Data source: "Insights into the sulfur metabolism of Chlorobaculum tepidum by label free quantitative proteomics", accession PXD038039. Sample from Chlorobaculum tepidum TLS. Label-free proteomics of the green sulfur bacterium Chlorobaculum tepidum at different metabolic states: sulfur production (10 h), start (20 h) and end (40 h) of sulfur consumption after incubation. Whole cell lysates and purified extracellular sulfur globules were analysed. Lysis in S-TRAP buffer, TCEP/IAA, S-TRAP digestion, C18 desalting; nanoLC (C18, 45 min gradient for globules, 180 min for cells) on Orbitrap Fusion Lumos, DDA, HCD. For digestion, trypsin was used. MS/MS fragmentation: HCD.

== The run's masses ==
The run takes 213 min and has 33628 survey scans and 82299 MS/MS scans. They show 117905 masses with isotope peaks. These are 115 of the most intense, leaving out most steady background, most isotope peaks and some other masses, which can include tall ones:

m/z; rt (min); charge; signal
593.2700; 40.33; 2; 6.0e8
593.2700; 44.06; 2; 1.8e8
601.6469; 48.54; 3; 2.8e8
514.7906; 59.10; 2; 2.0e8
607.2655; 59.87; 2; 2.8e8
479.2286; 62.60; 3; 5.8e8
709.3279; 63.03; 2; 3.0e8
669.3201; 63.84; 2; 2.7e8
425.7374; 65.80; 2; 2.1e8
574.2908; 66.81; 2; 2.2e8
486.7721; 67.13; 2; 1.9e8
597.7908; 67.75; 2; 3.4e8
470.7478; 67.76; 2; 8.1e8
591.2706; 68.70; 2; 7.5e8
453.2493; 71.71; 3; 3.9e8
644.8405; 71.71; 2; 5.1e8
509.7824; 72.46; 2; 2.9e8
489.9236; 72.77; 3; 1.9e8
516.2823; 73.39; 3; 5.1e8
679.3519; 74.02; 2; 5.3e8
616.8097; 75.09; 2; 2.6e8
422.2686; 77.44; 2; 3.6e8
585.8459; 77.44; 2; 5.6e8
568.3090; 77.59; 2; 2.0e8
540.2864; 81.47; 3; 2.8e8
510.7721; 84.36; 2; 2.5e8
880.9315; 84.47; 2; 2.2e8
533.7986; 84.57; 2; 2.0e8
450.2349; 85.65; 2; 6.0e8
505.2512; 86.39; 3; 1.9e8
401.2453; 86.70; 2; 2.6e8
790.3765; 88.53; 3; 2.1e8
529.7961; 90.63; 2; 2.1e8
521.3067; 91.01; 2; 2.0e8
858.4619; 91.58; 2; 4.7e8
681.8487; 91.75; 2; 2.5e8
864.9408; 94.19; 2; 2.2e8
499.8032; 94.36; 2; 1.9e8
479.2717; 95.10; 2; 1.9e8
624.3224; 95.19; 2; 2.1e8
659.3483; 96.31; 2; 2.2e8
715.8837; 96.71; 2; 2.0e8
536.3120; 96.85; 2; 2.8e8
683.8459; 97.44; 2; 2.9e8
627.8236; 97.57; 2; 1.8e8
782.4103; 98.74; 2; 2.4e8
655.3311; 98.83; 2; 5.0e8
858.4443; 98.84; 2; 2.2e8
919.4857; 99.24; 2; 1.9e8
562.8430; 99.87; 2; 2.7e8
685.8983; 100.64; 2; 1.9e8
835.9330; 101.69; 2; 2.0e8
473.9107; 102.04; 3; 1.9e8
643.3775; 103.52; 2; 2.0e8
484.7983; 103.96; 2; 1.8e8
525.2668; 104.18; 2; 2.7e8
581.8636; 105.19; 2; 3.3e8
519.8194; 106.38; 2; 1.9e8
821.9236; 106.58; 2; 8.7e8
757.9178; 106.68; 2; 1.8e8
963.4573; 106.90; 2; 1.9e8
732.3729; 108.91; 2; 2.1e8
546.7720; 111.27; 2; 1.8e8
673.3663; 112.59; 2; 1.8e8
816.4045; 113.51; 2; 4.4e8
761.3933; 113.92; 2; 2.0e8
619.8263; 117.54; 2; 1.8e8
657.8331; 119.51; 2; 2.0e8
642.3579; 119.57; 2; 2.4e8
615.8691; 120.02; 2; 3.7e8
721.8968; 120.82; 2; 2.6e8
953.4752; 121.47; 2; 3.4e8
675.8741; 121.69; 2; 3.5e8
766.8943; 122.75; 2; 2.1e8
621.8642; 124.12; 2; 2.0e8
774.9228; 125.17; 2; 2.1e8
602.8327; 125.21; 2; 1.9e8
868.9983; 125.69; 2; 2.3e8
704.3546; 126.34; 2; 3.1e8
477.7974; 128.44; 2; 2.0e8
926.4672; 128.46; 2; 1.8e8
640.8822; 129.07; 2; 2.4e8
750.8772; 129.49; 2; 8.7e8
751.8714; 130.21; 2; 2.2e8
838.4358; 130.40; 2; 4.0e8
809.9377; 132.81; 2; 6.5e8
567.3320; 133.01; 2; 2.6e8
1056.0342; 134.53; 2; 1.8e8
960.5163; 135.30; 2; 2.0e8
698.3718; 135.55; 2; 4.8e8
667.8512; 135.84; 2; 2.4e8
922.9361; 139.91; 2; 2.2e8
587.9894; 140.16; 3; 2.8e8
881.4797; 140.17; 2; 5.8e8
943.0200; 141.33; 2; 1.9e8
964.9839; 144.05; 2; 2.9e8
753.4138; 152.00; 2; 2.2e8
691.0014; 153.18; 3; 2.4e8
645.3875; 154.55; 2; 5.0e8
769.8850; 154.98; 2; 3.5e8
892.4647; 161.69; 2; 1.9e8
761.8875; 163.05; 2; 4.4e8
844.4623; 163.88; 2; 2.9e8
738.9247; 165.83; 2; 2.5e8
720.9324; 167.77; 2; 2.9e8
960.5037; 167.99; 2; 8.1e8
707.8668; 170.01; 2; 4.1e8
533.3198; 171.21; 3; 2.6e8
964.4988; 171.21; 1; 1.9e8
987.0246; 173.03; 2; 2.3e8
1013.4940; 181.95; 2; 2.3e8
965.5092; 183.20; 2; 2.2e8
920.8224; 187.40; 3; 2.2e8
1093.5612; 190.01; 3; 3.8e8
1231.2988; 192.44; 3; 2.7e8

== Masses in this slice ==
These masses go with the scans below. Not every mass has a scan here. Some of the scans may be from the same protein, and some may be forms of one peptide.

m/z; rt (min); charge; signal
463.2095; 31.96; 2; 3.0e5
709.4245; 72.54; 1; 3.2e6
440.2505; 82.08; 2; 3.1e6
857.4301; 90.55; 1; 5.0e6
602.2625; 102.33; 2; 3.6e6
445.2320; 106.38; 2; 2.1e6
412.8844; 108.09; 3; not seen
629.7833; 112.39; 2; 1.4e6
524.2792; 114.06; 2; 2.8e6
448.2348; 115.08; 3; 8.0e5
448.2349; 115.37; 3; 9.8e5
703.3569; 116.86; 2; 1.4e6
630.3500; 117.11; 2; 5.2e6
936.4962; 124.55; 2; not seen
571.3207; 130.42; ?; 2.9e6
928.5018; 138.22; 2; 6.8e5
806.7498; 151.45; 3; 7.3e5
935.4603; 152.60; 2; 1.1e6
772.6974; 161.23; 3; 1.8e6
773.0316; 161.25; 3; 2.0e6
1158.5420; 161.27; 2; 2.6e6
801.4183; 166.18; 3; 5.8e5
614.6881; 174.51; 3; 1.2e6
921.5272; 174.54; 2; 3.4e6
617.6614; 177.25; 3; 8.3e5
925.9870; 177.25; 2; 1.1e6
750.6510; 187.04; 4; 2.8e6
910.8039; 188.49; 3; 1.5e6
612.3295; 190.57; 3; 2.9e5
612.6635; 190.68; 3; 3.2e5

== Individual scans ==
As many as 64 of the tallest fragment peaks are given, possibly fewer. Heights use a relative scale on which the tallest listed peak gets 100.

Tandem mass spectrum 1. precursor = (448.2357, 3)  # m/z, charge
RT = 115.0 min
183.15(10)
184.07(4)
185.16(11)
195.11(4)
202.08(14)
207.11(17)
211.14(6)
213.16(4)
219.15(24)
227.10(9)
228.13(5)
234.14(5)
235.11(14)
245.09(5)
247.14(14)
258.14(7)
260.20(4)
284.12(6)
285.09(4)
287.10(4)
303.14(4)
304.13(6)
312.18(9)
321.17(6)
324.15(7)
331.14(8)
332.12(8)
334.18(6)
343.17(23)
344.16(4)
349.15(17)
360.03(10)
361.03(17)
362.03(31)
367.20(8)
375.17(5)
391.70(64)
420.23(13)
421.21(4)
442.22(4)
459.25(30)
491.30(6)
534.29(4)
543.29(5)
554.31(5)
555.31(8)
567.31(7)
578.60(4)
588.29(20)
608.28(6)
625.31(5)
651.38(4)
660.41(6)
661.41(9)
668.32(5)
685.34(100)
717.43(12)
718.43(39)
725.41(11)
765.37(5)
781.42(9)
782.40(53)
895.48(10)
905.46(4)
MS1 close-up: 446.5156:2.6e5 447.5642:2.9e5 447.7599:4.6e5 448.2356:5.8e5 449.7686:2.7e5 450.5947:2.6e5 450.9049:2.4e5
Interpretation: NSFVLPPEFHR
P(correct): 99%
From: DNA 3'-5' helicase (uvrD, Q8KFI3)
Fragment ions:
183.15,int LP-CO
184.07,b2-H2O
185.16,int VL-CO
195.11,int PP
202.08,b2
207.11,int SF-CO
211.14,int LP
213.16,int VL
219.15,int FV-CO
227.10,int PE
235.11,int SF
247.14,int FV
312.18,y2
324.15,int PPE
331.14,b3-H2O
332.12,b3-NH3
334.18,int SFV
343.17,y5++
349.15,b3
391.70,y6++
442.22,y3-NH3
459.25,y3
543.29,b5-H2O
588.29,y4
608.28,int PPEFH
685.34,y5
765.37,y6-NH3
782.40,y6
895.48,y7

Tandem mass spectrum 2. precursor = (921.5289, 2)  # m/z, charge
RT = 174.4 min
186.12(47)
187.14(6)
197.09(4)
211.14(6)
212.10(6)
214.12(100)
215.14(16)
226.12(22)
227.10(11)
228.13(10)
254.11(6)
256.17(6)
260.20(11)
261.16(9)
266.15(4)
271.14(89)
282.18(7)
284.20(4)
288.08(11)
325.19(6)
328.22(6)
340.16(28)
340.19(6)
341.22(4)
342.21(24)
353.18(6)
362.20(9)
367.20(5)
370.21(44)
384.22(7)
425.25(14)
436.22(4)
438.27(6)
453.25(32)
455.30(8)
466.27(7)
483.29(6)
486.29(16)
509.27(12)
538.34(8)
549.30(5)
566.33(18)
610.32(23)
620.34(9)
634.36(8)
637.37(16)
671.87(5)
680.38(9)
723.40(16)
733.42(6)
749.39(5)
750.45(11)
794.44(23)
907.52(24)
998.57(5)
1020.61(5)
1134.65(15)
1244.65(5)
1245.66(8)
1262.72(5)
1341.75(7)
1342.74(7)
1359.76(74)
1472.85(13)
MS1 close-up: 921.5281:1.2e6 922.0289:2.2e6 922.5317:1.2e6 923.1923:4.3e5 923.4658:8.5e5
Interpretation: NVGVLPQNILALTFTNK
P(correct): 99%
From: DNA 3'-5' helicase (uvrD, Q8KFI3)
Fragment ions:
186.12,a2
187.14,int LT-CO
197.09,b2-NH3
211.14,int LP
214.12,b2
215.14,int LT
226.12,int PQ
228.13,int NI
254.11,b3-NH3
256.17,int VGV
261.16,y2
271.14,b3
340.16,int PQN
341.22,int NIL
342.21,a4
353.18,b4-NH3
362.20,y3
370.21,b4
438.27,int VLPQ
453.25,int LPQN
455.30,a5
466.27,b5-NH3
483.29,b5
509.27,y4
566.33,int PQNIL
610.32,y5
637.37,int PQNILA
671.87,y12-NH3++
680.38,y12++
723.40,y6
794.44,y7
907.52,y8
1020.61,y9
1134.65,y10
1262.72,y11
1341.75,y12-H2O
1342.74,y12-NH3
1359.76,y12
1472.85,y13

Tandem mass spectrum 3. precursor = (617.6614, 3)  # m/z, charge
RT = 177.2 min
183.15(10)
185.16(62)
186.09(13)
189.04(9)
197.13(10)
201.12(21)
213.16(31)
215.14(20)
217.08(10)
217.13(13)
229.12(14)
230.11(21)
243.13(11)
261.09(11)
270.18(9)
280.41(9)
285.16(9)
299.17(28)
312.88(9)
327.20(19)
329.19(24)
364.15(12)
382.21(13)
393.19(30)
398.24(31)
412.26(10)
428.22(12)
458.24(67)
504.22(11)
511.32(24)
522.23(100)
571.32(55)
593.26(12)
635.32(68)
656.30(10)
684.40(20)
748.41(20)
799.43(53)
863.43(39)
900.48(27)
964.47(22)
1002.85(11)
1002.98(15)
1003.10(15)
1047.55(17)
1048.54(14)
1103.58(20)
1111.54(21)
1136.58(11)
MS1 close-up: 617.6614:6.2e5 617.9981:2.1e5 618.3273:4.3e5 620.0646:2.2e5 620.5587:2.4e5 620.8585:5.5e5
Interpretation: LVNALTQFTDLIEAM[Oxidation]R
P(correct): 99%
From: DNA 3'-5' helicase (uvrD, Q8KFI3)
Fragment ions:
185.16,a2
186.09,int NA
197.13,int LT-H2O
201.12,int DL-CO
213.16,b2
215.14,int LT
217.08,int TD
229.12,int DL
230.11,int TQ
243.13,int IE
285.16,int VNA
299.17,int NAL
327.20,b3
329.19,y3-CH4SO
364.15,int FTD
393.19,y3
398.24,b4
458.24,y4-CH4SO
504.22,y4-H2O
511.32,b5
522.23,y4
571.32,y5-CH4SO
635.32,y5
684.40,y6-CH4SO
748.41,y6
799.43,y7-CH4SO
863.43,y7
900.48,y8-CH4SO
964.47,y8
1047.55,y9-CH4SO
1103.58,b10
1111.54,y9

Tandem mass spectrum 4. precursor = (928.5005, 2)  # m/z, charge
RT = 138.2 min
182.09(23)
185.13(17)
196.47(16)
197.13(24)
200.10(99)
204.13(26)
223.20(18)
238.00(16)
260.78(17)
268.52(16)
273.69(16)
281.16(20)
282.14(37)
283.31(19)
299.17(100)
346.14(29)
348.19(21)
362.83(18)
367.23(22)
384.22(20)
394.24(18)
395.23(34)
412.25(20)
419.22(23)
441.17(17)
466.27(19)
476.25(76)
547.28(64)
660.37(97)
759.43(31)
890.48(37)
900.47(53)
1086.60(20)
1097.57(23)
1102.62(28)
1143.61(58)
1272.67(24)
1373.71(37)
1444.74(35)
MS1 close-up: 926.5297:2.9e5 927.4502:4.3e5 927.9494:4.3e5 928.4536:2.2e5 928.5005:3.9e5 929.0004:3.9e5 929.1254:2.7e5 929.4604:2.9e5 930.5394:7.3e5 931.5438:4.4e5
Interpretation: QAVLATEGPVMVLAGAGSGK
P(correct): 99%
From: DNA 3'-5' helicase (uvrD, Q8KFI3)
Fragment ions:
182.09,b2-H2O
185.13,int LA
197.13,int PV
200.10,b2
204.13,y2
281.16,b3-H2O
282.14,b3-NH3
299.17,b3
348.19,y4
394.24,b4-H2O
395.23,b4-NH3
412.25,b4
419.22,y5
466.27,b5-NH3
476.25,y6
547.28,y7
660.37,y8
759.43,y9
890.48,y10
1086.60,y12
1097.57,b11
1143.61,y13
1272.67,y14
1373.71,y15
1444.74,y16

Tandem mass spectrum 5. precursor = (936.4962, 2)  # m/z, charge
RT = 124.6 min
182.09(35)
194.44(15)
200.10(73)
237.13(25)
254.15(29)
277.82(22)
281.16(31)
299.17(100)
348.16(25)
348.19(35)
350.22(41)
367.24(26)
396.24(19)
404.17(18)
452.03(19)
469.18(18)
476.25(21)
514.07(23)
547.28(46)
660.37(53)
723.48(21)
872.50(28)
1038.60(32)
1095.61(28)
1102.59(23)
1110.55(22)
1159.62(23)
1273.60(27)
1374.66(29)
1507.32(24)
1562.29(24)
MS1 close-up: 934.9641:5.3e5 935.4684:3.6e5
Against scan 4, the neutral mass is about 15.99 Da heavier. The peaks in common include scan 4's b2, b3, y4, y6, y7 and y8. Shifted by that mass: that scan's y12 to 1102.59, y13 to 1159.62.
Interpretation: QAVLATEGPVM[Oxidation]VLAGAGSGK
P(correct): 90%
From: DNA 3'-5' helicase (uvrD, Q8KFI3)
Fragment ions:
182.09,b2-H2O
200.10,b2
254.15,int GPV
281.16,b3-H2O
299.17,b3
348.19,y4
476.25,y6
547.28,y7
660.37,y8
1038.60,y12-CH4SO
1095.61,y13-CH4SO
1102.59,y12
1159.62,y13

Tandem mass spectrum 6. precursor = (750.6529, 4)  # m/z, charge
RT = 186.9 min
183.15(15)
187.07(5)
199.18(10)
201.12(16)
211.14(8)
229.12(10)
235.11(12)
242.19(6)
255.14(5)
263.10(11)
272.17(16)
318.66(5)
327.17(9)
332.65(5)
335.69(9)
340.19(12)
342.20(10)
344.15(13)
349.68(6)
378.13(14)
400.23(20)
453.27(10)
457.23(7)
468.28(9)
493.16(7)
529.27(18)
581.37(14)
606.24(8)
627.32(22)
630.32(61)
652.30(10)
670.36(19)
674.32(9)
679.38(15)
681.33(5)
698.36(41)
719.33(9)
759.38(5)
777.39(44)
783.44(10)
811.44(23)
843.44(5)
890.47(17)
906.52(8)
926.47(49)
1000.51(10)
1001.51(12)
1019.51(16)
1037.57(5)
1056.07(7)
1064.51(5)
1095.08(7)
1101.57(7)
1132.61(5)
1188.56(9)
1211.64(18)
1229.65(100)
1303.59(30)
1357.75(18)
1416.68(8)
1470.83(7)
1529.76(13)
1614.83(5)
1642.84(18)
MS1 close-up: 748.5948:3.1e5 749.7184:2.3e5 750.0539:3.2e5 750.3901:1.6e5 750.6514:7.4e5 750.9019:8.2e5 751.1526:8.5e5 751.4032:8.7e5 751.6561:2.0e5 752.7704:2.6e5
Interpretation: LRENNALDFDDLLIKPIELFTEQPR
P(correct): 99%
From: DNA 3'-5' helicase (uvrD, Q8KFI3)
Fragment ions:
183.15,int PI-CO
201.12,int LD-CO
211.14,int PI
229.12,int LD
235.11,int DF-CO
242.19,int IK
255.14,y2-NH3
263.10,int DF
272.17,y2
340.19,int PIE
342.20,int DLL
344.15,int DDL
349.68,b6++
378.13,int DFD
400.23,y3
453.27,int PIEL
457.23,int DDLL
468.28,int KPIE
493.16,int DFDD
529.27,y4
627.32,b5
630.32,y5
652.30,b11++
670.36,a6
679.38,y11++
681.33,b6-NH3
698.36,b6
759.38,y6-H2O
777.39,y6
783.44,a7
811.44,b7
890.47,y7
906.52,y15++
926.47,b8
1001.51,y8-H2O
1019.51,y8
1037.57,y17++
1095.08,y18++
1132.61,y9
1188.56,b10
1211.64,y10-H2O
1229.65,y10
1303.59,b11
1357.75,y11
1416.68,b12
1470.83,y12
1529.76,b13
1642.84,b14

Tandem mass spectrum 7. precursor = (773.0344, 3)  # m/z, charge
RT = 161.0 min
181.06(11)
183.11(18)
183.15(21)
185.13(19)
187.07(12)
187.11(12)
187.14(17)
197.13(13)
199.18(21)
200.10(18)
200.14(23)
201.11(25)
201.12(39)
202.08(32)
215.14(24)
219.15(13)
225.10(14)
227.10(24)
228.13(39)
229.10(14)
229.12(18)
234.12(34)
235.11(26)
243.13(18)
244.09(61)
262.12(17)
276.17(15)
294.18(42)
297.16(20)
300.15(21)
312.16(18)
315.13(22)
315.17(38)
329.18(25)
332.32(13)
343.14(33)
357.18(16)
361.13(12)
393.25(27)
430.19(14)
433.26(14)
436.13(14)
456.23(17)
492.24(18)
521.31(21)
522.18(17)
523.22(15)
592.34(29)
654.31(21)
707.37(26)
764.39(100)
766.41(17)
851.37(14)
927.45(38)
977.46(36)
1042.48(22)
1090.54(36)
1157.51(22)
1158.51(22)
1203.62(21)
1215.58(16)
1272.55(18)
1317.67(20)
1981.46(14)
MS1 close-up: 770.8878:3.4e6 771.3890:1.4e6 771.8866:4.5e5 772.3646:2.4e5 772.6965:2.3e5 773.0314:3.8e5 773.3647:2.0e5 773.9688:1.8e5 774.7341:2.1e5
Interpretation: GADISNILNFNDDYGDAQVFK selected as M+1
P(correct): 95%
From: DNA 3'-5' helicase (uvrD, Q8KFI3)
Fragment ions:
197.13,y3++
244.09,b3
276.17,y2-H2O
294.18,y2
297.16,int ISN-H2O
300.15,int ADI
315.13,int DAQ
315.17,int ISN
329.18,a4
357.18,b4
393.25,y3
430.19,int DISN
521.31,y4
592.34,y5
654.31,b7-NH3
707.37,y6
764.39,y7
766.41,b8-H2O
927.45,y8
1042.48,y9
1157.51,y10
1158.51,y10 isotope

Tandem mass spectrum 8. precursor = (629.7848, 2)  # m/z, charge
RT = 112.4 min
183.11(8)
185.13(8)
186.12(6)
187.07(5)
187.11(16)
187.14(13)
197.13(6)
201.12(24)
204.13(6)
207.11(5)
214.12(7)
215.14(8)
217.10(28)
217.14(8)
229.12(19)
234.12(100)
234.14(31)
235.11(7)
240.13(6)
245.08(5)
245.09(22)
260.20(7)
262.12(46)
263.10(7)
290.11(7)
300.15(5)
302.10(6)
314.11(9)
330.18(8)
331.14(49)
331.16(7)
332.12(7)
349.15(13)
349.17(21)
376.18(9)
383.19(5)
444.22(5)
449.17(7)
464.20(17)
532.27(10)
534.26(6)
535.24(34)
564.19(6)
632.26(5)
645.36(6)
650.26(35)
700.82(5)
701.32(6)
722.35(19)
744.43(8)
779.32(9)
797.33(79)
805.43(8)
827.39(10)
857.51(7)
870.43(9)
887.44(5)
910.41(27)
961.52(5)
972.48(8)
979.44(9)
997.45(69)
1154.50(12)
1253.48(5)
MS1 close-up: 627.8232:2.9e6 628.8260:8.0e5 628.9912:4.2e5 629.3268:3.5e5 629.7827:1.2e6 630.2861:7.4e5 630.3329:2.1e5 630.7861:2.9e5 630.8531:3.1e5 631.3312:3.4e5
Interpretation: NFSIFDADDSK
P(correct): 99%
From: DNA 3'-5' helicase (uvrD, Q8KFI3)
Fragment ions:
183.11,int SI-H2O
187.07,int DA
201.12,int SI
207.11,int FS-CO
217.10,int FS-H2O
234.12,a2
234.14,y2
235.11,int FS
245.09,b2-NH3
262.12,b2
263.10,int FD
302.10,int DAD
331.14,b3-H2O
331.16,y3-H2O
332.12,b3-NH3
349.15,b3
349.17,y3
376.18,int IFD
444.22,b4-H2O
449.17,int FDAD
464.20,y4
535.24,y5
632.26,y6-H2O
650.26,y6
779.32,y7-H2O
797.33,y7
910.41,y8
979.44,y9-H2O
997.45,y9

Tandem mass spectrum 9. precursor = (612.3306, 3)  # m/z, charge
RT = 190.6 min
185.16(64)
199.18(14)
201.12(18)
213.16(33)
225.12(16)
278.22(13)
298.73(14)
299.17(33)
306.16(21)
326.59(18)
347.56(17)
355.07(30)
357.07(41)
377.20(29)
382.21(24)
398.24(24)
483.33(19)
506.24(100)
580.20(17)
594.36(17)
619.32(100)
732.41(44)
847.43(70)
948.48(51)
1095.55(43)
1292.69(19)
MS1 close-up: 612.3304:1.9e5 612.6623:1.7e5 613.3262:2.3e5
Against scan 3, the neutral mass is about 15.99 Da lighter. Shared peaks include scan 3's b2 and b4. Shifted by that mass: that scan's y3 to 377.20, y4 to 506.24, y5 to 619.32, y6 to 732.41, y7 to 847.43.
Interpretation: LVNALTQFTDLIEAMR
P(correct): 99%
From: DNA 3'-5' helicase (uvrD, Q8KFI3)
Fragment ions:
185.16,a2
213.16,b2
299.17,int NAL
306.16,y2
377.20,y3
398.24,b4
506.24,y4
594.36,b6-H2O
619.32,y5
732.41,y6
847.43,y7
948.48,y8
1095.55,y9

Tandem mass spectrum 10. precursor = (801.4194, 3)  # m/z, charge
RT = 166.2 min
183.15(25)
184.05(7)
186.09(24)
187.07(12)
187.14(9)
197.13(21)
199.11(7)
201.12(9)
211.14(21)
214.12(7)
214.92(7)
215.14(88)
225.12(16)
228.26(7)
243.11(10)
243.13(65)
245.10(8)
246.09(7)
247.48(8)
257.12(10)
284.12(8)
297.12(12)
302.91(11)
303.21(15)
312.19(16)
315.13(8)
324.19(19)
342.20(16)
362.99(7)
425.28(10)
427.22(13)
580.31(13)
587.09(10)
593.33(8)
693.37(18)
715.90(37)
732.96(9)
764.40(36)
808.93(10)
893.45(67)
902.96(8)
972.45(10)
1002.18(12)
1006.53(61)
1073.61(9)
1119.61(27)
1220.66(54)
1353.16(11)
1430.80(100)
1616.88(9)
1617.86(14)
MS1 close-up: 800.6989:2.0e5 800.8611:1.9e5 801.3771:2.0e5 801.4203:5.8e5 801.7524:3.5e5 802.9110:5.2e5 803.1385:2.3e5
Interpretation: ELVANAGMGEPITLIEAFNEKR
P(correct): 99%
From: DNA 3'-5' helicase (uvrD, Q8KFI3)
Fragment ions:
183.15,int PI-CO
186.09,int AN
187.07,int GE
211.14,int PI
215.14,a2
225.12,b2-H2O
243.11,int NAG
243.13,b2
246.09,int GMG
257.12,int ANA
284.12,int GEP
303.21,y2
312.19,int PIT
324.19,b3-H2O
342.20,b3
425.28,int PITL
580.31,b6-H2O
693.37,y5
715.90,y12++
764.40,y6
808.93,y14++
893.45,y7
902.96,y16++
972.45,b10
1006.53,y8
1119.61,y9
1220.66,y10
1430.80,y12
1616.88,y14

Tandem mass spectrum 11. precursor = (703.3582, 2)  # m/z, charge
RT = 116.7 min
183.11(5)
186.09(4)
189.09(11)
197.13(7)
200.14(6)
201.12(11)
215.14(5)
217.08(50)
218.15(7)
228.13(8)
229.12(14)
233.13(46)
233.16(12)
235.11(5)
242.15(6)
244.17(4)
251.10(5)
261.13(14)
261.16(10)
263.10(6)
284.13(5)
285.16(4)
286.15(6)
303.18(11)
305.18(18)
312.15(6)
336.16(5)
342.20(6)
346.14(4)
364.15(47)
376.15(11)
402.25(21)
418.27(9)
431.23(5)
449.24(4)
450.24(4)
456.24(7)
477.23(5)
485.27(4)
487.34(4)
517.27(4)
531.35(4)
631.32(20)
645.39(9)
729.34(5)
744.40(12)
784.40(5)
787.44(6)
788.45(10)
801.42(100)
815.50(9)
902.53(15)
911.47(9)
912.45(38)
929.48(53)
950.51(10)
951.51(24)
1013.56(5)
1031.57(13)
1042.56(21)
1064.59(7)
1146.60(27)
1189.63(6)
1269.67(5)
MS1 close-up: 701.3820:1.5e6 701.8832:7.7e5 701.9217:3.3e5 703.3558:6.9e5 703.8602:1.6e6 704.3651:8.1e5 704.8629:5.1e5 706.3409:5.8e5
Interpretation: TDFLQGLNDVQR
P(correct): 99%
From: DNA 3'-5' helicase (uvrD, Q8KFI3)
Fragment ions:
186.09,int QG
189.09,a2
200.14,int LN-CO
217.08,b2
228.13,int LN
233.16,int FL-CO
235.11,int DF-CO
242.15,int LQ
261.16,int FL
263.10,int DF
285.16,int GLN
286.15,y2-NH3
303.18,y2
336.16,a3
346.14,b3-H2O
364.15,b3
402.25,y3
449.24,a4
456.24,y8-H2O++
477.23,b4
517.27,y4
631.32,y5
744.40,y6
784.40,y7-NH3
801.42,y7
911.47,y8-H2O
912.45,y8-NH3
929.48,y8
1042.56,y9
1189.63,y10

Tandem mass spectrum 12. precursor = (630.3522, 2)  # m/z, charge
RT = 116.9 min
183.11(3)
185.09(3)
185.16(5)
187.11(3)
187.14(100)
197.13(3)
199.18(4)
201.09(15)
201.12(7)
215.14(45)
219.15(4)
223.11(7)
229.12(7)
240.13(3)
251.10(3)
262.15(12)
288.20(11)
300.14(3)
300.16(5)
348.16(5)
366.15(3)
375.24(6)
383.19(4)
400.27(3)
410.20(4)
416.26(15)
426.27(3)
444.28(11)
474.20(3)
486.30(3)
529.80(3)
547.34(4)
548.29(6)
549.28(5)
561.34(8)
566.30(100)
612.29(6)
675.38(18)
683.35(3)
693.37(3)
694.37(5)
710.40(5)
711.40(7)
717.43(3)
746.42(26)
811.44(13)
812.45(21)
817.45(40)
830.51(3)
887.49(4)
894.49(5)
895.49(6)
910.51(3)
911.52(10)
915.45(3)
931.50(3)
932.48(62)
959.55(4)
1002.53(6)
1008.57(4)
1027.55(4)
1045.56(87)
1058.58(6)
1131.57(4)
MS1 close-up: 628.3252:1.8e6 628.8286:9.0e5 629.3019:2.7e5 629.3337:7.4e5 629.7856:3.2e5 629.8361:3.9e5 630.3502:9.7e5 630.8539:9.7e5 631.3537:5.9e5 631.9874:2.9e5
Interpretation: TILDAANSVISR
P(correct): 99%
From: DNA 3'-5' helicase (uvrD, Q8KFI3)
Fragment ions:
183.11,int IS-H2O
187.11,int SV
187.14,a2
197.13,b2-H2O
201.12,int IS
215.14,b2
229.12,int LD
262.15,y2
300.16,int LDA
375.24,y3
561.34,y5
675.38,y6
746.42,y7
817.45,y8
915.45,y9-NH3
932.48,y9
1027.55,y10-H2O
1045.56,y10

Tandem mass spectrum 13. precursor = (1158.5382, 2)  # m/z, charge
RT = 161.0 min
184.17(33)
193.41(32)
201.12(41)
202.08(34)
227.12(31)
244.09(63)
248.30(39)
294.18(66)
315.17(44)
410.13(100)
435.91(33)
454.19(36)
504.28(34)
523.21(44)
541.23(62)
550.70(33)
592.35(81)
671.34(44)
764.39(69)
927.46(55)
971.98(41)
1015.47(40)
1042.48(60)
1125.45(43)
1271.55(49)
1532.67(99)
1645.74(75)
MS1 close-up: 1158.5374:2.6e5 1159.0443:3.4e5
Interpretation: GADISNILNFNDDYGDAQVFK
P(correct): 90%
From: DNA 3'-5' helicase (uvrD, Q8KFI3)
Fragment ions:
201.12,int IS
202.08,int SN
244.09,b3
294.18,y2
315.17,int ISN
504.28,y4-NH3
541.23,b6-NH3
592.35,y5
671.34,b7
764.39,y7
927.46,y8
1042.48,y9
1271.55,y11
1532.67,y13
1645.74,y14

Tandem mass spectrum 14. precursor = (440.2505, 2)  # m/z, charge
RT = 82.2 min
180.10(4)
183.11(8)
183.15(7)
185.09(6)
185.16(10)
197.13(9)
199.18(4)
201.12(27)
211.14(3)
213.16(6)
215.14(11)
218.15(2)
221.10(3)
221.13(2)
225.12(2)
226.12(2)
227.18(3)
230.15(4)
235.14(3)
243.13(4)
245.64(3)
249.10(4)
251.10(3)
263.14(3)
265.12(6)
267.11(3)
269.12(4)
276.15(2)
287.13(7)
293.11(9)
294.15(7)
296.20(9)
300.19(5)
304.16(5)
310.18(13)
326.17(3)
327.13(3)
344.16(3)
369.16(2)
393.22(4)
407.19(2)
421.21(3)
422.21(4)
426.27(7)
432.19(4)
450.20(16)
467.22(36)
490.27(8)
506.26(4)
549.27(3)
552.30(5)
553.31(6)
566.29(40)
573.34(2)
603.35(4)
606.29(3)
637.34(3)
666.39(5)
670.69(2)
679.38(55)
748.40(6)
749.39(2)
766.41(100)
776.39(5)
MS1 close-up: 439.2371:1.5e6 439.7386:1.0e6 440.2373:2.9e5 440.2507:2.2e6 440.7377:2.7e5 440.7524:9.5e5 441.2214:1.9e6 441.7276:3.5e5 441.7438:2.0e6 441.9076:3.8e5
Interpretation: ISLVYER
P(correct): 99%
From: DNA 3'-5' helicase (uvrD, Q8KFI3)
Fragment ions:
183.11,b2-H2O
185.16,int LV-CO
201.12,b2
213.16,int LV
235.14,int VY-CO
263.14,int VY
265.12,int YE-CO
287.13,y2-NH3
293.11,int YE
296.20,b3-H2O
300.19,int SLV
304.16,y2
450.20,y3-NH3
467.22,y3
549.27,y4-NH3
566.29,y4
679.38,y5
748.40,y6-H2O
749.39,y6-NH3
766.41,y6

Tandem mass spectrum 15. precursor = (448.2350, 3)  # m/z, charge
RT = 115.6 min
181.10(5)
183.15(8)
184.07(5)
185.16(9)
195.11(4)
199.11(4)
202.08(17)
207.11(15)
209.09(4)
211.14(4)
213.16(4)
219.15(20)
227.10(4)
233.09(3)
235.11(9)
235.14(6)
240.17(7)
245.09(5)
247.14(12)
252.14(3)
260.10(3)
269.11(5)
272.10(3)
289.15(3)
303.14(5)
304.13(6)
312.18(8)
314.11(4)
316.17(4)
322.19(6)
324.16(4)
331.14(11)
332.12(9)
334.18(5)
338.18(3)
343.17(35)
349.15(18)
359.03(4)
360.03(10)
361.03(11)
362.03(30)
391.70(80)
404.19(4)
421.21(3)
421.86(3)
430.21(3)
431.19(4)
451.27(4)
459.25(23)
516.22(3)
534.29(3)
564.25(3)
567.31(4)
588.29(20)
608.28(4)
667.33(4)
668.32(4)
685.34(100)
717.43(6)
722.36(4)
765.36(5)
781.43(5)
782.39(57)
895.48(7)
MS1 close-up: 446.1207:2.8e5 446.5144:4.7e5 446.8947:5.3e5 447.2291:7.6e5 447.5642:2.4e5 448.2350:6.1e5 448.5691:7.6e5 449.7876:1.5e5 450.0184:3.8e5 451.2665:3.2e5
Same precursor as scan 1. The peaks in common include scan 1's y2, y3, y4, y5, y5++, y6, y6++ and y7.
Interpretation: NSFVLPPEFHR
P(correct): 99%
From: DNA 3'-5' helicase (uvrD, Q8KFI3)
Fragment ions:
183.15,int LP-CO
184.07,b2-H2O
185.16,int VL-CO
195.11,int PP
199.11,int PE-CO
202.08,b2
207.11,int SF-CO
209.09,int PE-H2O
211.14,int LP
213.16,int VL
219.15,int FV-CO
227.10,int PE
235.11,int SF
247.14,int FV
312.18,y2
316.17,int SFV-H2O
324.16,int PPE
331.14,b3-H2O
332.12,b3-NH3
334.18,int SFV
343.17,y5++
349.15,b3
391.70,y6++
430.21,b4-H2O
431.19,b4-NH3
459.25,y3
588.29,y4
608.28,int PPEFH
667.33,y5-H2O
668.32,y5-NH3
685.34,y5
765.36,y6-NH3
782.39,y6
895.48,y7

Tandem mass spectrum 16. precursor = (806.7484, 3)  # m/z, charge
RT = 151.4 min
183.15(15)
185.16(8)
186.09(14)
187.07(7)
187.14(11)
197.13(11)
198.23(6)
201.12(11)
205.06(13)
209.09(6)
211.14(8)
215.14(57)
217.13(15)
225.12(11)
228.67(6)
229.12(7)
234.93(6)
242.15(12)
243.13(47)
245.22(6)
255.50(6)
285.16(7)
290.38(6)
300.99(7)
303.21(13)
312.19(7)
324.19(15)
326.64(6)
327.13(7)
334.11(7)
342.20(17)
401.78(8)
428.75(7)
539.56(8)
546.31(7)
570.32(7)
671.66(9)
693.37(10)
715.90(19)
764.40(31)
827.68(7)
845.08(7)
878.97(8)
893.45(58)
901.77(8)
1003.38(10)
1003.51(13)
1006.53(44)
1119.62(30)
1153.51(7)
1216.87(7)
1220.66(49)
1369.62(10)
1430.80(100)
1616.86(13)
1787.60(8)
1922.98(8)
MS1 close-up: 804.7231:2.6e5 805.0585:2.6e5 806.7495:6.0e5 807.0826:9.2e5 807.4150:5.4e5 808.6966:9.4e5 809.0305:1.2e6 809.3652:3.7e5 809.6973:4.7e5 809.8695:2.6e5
Against scan 10, this peptide measures about 15.99 Da heavier. Recurring here: that scan's y6, y7, y8, y9, y10, y12, y12++ and y14.
Interpretation: ELVANAGM[Oxidation]GEPITLIEAFNEKR
P(correct): 99%
From: DNA 3'-5' helicase (uvrD, Q8KFI3)
Fragment ions:
183.15,int PI-CO
186.09,int AN
187.07,int GE
205.06,int GM[Oxidation]
211.14,int PI
215.14,a2
225.12,b2-H2O
243.13,b2
285.16,int VAN
303.21,y2
312.19,int PIT
324.19,b3-H2O
334.11,int M[Oxidation]GE
342.20,b3
693.37,y5
715.90,y12++
764.40,y6
893.45,y7
1003.51,y18++
1006.53,y8
1119.62,y9
1220.66,y10
1430.80,y12
1616.86,y14
1922.98,b19-CH4SO

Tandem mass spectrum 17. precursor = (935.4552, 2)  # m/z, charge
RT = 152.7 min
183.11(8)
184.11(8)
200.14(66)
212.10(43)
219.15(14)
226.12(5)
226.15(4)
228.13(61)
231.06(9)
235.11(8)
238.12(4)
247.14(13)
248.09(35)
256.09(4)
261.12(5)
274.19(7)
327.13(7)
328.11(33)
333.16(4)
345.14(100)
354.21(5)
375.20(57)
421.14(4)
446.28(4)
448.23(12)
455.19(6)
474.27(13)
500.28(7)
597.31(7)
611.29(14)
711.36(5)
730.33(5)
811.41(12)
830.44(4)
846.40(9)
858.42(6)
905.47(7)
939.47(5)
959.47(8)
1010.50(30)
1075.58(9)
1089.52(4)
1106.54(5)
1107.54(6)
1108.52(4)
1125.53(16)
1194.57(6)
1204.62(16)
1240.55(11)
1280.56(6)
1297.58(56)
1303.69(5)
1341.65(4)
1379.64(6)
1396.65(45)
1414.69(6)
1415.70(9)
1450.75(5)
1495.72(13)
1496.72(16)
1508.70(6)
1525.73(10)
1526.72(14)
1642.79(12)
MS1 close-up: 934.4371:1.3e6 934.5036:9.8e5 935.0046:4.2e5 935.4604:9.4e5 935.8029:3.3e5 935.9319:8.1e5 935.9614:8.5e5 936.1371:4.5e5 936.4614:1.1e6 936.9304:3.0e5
Interpretation: NIFVVGDDAQSIYSWR
P(correct): 90%
From: DNA 3'-5' helicase (uvrD, Q8KFI3)
Fragment ions:
200.14,a2
219.15,int FV-CO
228.13,b2
231.06,int DD
247.14,int FV
375.20,b3
446.28,a4
448.23,y3
474.27,b4
611.29,y4
811.41,y6
939.47,y7
1010.50,y8
1125.53,y9
1240.55,y10
1280.56,y11-NH3
1297.58,y11
1396.65,y12
1495.72,y13
1496.72,y13 isotope
1642.79,y14
Looks chimeric with: KPQGWNFTFSFGQPND, charge 2, m/z 935.43; its peaks: b2 226.15, y2 248.09, y3 345.14, b3 354.21, b5 597.31, b6 711.36, b7 858.42, b8 959.47, b9 1106.54, b13 1525.73

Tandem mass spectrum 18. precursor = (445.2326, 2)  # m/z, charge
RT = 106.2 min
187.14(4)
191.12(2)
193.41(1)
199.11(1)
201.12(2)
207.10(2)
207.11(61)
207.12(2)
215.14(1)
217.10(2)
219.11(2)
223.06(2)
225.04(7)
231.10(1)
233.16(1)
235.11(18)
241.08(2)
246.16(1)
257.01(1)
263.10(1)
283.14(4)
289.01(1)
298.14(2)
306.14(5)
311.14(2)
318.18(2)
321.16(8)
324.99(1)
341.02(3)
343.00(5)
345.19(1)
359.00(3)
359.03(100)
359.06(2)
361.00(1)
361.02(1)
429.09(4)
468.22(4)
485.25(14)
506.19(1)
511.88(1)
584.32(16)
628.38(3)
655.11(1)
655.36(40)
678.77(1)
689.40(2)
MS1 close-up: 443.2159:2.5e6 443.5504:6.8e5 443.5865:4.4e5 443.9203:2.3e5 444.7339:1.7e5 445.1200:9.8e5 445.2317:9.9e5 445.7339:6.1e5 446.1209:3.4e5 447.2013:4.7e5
Interpretation: SFAVFYR
P(correct): 90%
From: DNA 3'-5' helicase (uvrD, Q8KFI3)
Fragment ions:
191.12,int FA-CO
207.11,a2
217.10,b2-H2O
219.11,int FA
235.11,b2
283.14,int FY-CO
306.14,b3
311.14,int FY
318.18,int FAV
321.16,y2-NH3
468.22,y3-NH3
485.25,y3
584.32,y4
655.36,y5

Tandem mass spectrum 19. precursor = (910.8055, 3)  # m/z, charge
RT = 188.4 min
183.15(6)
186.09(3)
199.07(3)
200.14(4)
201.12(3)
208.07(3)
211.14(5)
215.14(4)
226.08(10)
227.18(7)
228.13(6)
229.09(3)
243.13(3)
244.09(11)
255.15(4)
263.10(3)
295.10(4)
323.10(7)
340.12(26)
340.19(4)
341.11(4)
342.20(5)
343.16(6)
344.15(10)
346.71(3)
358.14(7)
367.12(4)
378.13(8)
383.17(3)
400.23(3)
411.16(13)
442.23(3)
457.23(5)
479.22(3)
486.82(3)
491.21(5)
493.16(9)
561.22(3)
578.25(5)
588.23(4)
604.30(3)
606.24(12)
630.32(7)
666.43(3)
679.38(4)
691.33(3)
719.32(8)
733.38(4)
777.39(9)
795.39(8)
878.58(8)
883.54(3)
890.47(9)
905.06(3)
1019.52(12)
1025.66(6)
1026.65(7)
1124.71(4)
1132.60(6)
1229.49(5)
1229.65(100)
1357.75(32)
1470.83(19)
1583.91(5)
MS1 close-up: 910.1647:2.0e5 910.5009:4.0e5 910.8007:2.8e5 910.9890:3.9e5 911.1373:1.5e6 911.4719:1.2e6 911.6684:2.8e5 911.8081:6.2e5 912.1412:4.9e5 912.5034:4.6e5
Against scan 6, the neutral mass is about 269.19 Da lighter. Shared peaks include scan 6's y6, y7, y8, y9, y10, y11, y11++ and y12. Moved by the same mass: scan 6's b5 to 358.14 (b3 here).
Interpretation: ENNALDFDDLLIKPIELFTEQPR
P(correct): 99%
From: DNA 3'-5' helicase (uvrD, Q8KFI3)
Fragment ions:
183.15,int PI-CO
186.09,int NA
211.14,int PI
215.14,int IE-CO
226.08,b2-H2O
227.18,int LL
229.09,int NN
243.13,int IE
244.09,b2
255.15,y2-NH3
263.10,int DF
340.12,b3-H2O
340.19,int PIE
341.11,b3-NH3
342.20,int DLL
344.15,int DDL
358.14,b3
378.13,int DFD
400.23,y3
411.16,b4-H2O
457.23,int DDLL
491.21,int LDFD
493.16,int DFDD
630.32,y5
679.38,y11++
777.39,y6
890.47,y7
1019.52,y8
1132.60,y9
1229.65,y10
1357.75,y11
1470.83,y12
1583.91,y13

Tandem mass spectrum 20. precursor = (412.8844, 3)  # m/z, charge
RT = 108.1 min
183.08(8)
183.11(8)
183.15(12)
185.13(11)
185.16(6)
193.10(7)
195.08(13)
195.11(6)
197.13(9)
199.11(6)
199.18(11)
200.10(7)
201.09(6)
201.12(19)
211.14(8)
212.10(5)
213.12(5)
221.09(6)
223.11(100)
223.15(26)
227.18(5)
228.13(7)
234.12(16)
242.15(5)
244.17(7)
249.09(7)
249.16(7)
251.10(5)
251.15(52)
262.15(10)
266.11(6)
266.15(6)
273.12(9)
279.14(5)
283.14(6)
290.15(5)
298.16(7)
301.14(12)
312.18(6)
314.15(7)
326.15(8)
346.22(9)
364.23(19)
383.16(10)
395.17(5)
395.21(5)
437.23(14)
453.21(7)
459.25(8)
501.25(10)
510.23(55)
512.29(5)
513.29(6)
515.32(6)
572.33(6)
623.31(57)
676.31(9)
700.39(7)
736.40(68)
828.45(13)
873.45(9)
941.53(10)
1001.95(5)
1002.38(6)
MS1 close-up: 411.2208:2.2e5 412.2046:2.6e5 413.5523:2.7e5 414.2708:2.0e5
Interpretation: SYIHLIGYDR
P(correct): 99%
From: DNA 3'-5' helicase (uvrD, Q8KFI3)
Fragment ions:
193.10,int GY-CO
199.18,int LI-CO
221.09,int GY
223.11,a2
223.15,int IH-CO
227.18,int LI
251.10,b2
251.15,int IH
273.12,y2-NH3
290.15,y2
364.23,int IHL
437.23,y7++
453.21,y3
501.25,b4
510.23,y4
623.31,y5
736.40,y6
873.45,y7
Looks chimeric with: AQPLQQLFHR, charge 3, m/z 413.23; its peaks: b2 200.10, y2 312.18, y3 459.25, y4 572.33, y5 700.39, y6 828.45, y7 941.53

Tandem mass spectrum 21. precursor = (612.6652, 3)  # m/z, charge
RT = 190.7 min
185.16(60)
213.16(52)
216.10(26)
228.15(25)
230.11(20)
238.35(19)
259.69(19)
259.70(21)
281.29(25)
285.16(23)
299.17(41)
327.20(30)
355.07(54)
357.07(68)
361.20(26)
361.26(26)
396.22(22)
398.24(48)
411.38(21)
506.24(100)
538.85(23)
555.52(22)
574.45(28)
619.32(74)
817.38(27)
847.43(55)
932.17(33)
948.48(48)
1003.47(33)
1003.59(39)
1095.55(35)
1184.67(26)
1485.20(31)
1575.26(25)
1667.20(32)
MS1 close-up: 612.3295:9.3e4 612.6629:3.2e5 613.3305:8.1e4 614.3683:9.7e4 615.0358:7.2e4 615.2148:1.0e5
Interpretation: LVNALTQFTDLIEAMR selected as M+1
P(correct): 99%
From: DNA 3'-5' helicase (uvrD, Q8KFI3)
Fragment ions:
185.16,a2
213.16,b2
285.16,int VNA
299.17,int NAL
327.20,b3
398.24,b4
506.24,y4
619.32,y5
847.43,y7
948.48,y8
1095.55,y9

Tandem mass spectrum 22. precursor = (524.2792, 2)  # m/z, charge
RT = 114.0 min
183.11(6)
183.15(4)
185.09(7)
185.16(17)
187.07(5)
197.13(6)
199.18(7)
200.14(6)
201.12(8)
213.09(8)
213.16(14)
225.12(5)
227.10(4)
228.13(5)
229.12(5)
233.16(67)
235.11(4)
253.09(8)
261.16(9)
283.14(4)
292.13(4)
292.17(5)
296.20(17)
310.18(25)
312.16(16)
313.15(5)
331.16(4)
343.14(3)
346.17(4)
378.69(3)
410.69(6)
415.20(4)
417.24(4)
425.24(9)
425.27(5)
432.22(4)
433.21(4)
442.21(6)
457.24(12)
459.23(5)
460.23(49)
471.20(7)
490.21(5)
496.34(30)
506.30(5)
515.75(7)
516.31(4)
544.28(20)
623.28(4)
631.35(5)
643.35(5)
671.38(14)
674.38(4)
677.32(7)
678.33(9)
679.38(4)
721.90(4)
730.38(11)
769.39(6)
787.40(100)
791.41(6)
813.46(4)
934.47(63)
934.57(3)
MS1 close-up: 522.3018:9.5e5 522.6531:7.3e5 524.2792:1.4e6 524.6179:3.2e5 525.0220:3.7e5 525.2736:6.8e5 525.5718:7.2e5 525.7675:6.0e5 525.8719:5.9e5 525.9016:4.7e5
Interpretation: IFGSVSFYK
P(correct): 99%
From: DNA 3'-5' helicase (uvrD, Q8KFI3)
Fragment ions:
233.16,a2
235.11,int SF
261.16,b2
292.13,int FGS
292.17,y2-H2O
310.18,y2
331.16,int GSVS
457.24,y3
544.28,y4
643.35,y5
730.38,y6
769.39,y7-H2O
787.40,y7
934.47,y8

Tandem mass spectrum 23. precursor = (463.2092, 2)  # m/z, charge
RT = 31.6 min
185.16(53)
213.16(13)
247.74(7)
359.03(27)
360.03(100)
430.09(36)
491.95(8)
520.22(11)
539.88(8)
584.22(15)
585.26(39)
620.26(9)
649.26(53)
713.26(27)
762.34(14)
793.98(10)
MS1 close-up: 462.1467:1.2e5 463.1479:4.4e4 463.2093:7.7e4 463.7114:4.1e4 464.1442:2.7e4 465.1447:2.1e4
Interpretation: VIEDM[Oxidation]M[Oxidation]R
P(correct): 90%
From: DNA 3'-5' helicase (uvrD, Q8KFI3)
Fragment ions:
185.16,a2
213.16,b2
520.22,y4-CH4SO
584.22,y4
649.26,y5-CH4SO
713.26,y5
762.34,y6-CH4SO

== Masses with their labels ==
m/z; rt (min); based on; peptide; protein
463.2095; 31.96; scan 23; VIEDM[Oxidation]M[Oxidation]R; uvrD
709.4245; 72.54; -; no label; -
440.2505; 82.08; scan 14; ISLVYER; uvrD
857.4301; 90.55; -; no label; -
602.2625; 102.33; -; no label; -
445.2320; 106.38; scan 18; SFAVFYR; uvrD
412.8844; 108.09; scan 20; SYIHLIGYDR; uvrD
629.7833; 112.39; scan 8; NFSIFDADDSK; uvrD
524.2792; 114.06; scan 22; IFGSVSFYK; uvrD
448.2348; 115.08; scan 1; NSFVLPPEFHR; uvrD
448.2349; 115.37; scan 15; NSFVLPPEFHR; uvrD
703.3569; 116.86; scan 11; TDFLQGLNDVQR; uvrD
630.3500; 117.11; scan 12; TILDAANSVISR; uvrD
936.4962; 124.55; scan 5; QAVLATEGPVM[Oxidation]VLAGAGSGK; uvrD
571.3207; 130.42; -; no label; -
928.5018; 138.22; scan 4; QAVLATEGPVMVLAGAGSGK; uvrD
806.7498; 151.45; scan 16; ELVANAGM[Oxidation]GEPITLIEAFNEKR; uvrD
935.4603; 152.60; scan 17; NIFVVGDDAQSIYSWR; uvrD
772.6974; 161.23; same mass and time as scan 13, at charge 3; GADISNILNFNDDYGDAQVFK; uvrD
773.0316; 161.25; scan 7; GADISNILNFNDDYGDAQVFK selected as M+1; uvrD
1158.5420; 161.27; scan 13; GADISNILNFNDDYGDAQVFK; uvrD
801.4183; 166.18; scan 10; ELVANAGMGEPITLIEAFNEKR; uvrD
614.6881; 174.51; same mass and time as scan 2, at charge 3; NVGVLPQNILALTFTNK; uvrD
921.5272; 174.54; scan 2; NVGVLPQNILALTFTNK; uvrD
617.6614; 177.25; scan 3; LVNALTQFTDLIEAM[Oxidation]R; uvrD
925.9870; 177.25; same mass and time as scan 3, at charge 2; LVNALTQFTDLIEAM[Oxidation]R; uvrD
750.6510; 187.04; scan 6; LRENNALDFDDLLIKPIELFTEQPR; uvrD
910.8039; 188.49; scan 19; ENNALDFDDLLIKPIELFTEQPR; uvrD
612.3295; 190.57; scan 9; LVNALTQFTDLIEAMR; uvrD
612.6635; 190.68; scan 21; LVNALTQFTDLIEAMR selected as M+1; uvrD

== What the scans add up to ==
- Scans 1, 2, 3, 4, 5, 6, 7, 8, 9, 10, 11, 12, 13, 14, 15, 16, 17, 18, 19, 20, 21, 22 and 23: 17 peptides of DNA 3'-5' helicase (uvrD, Q8KFI3). These scans cover residues 13-44, 58-74, 110-130, 161-171, 181-187, 192-216, 253-289, 299-310, 318-339, 361-367, 374-380, 388-396 and 465-480 of its 759 residues.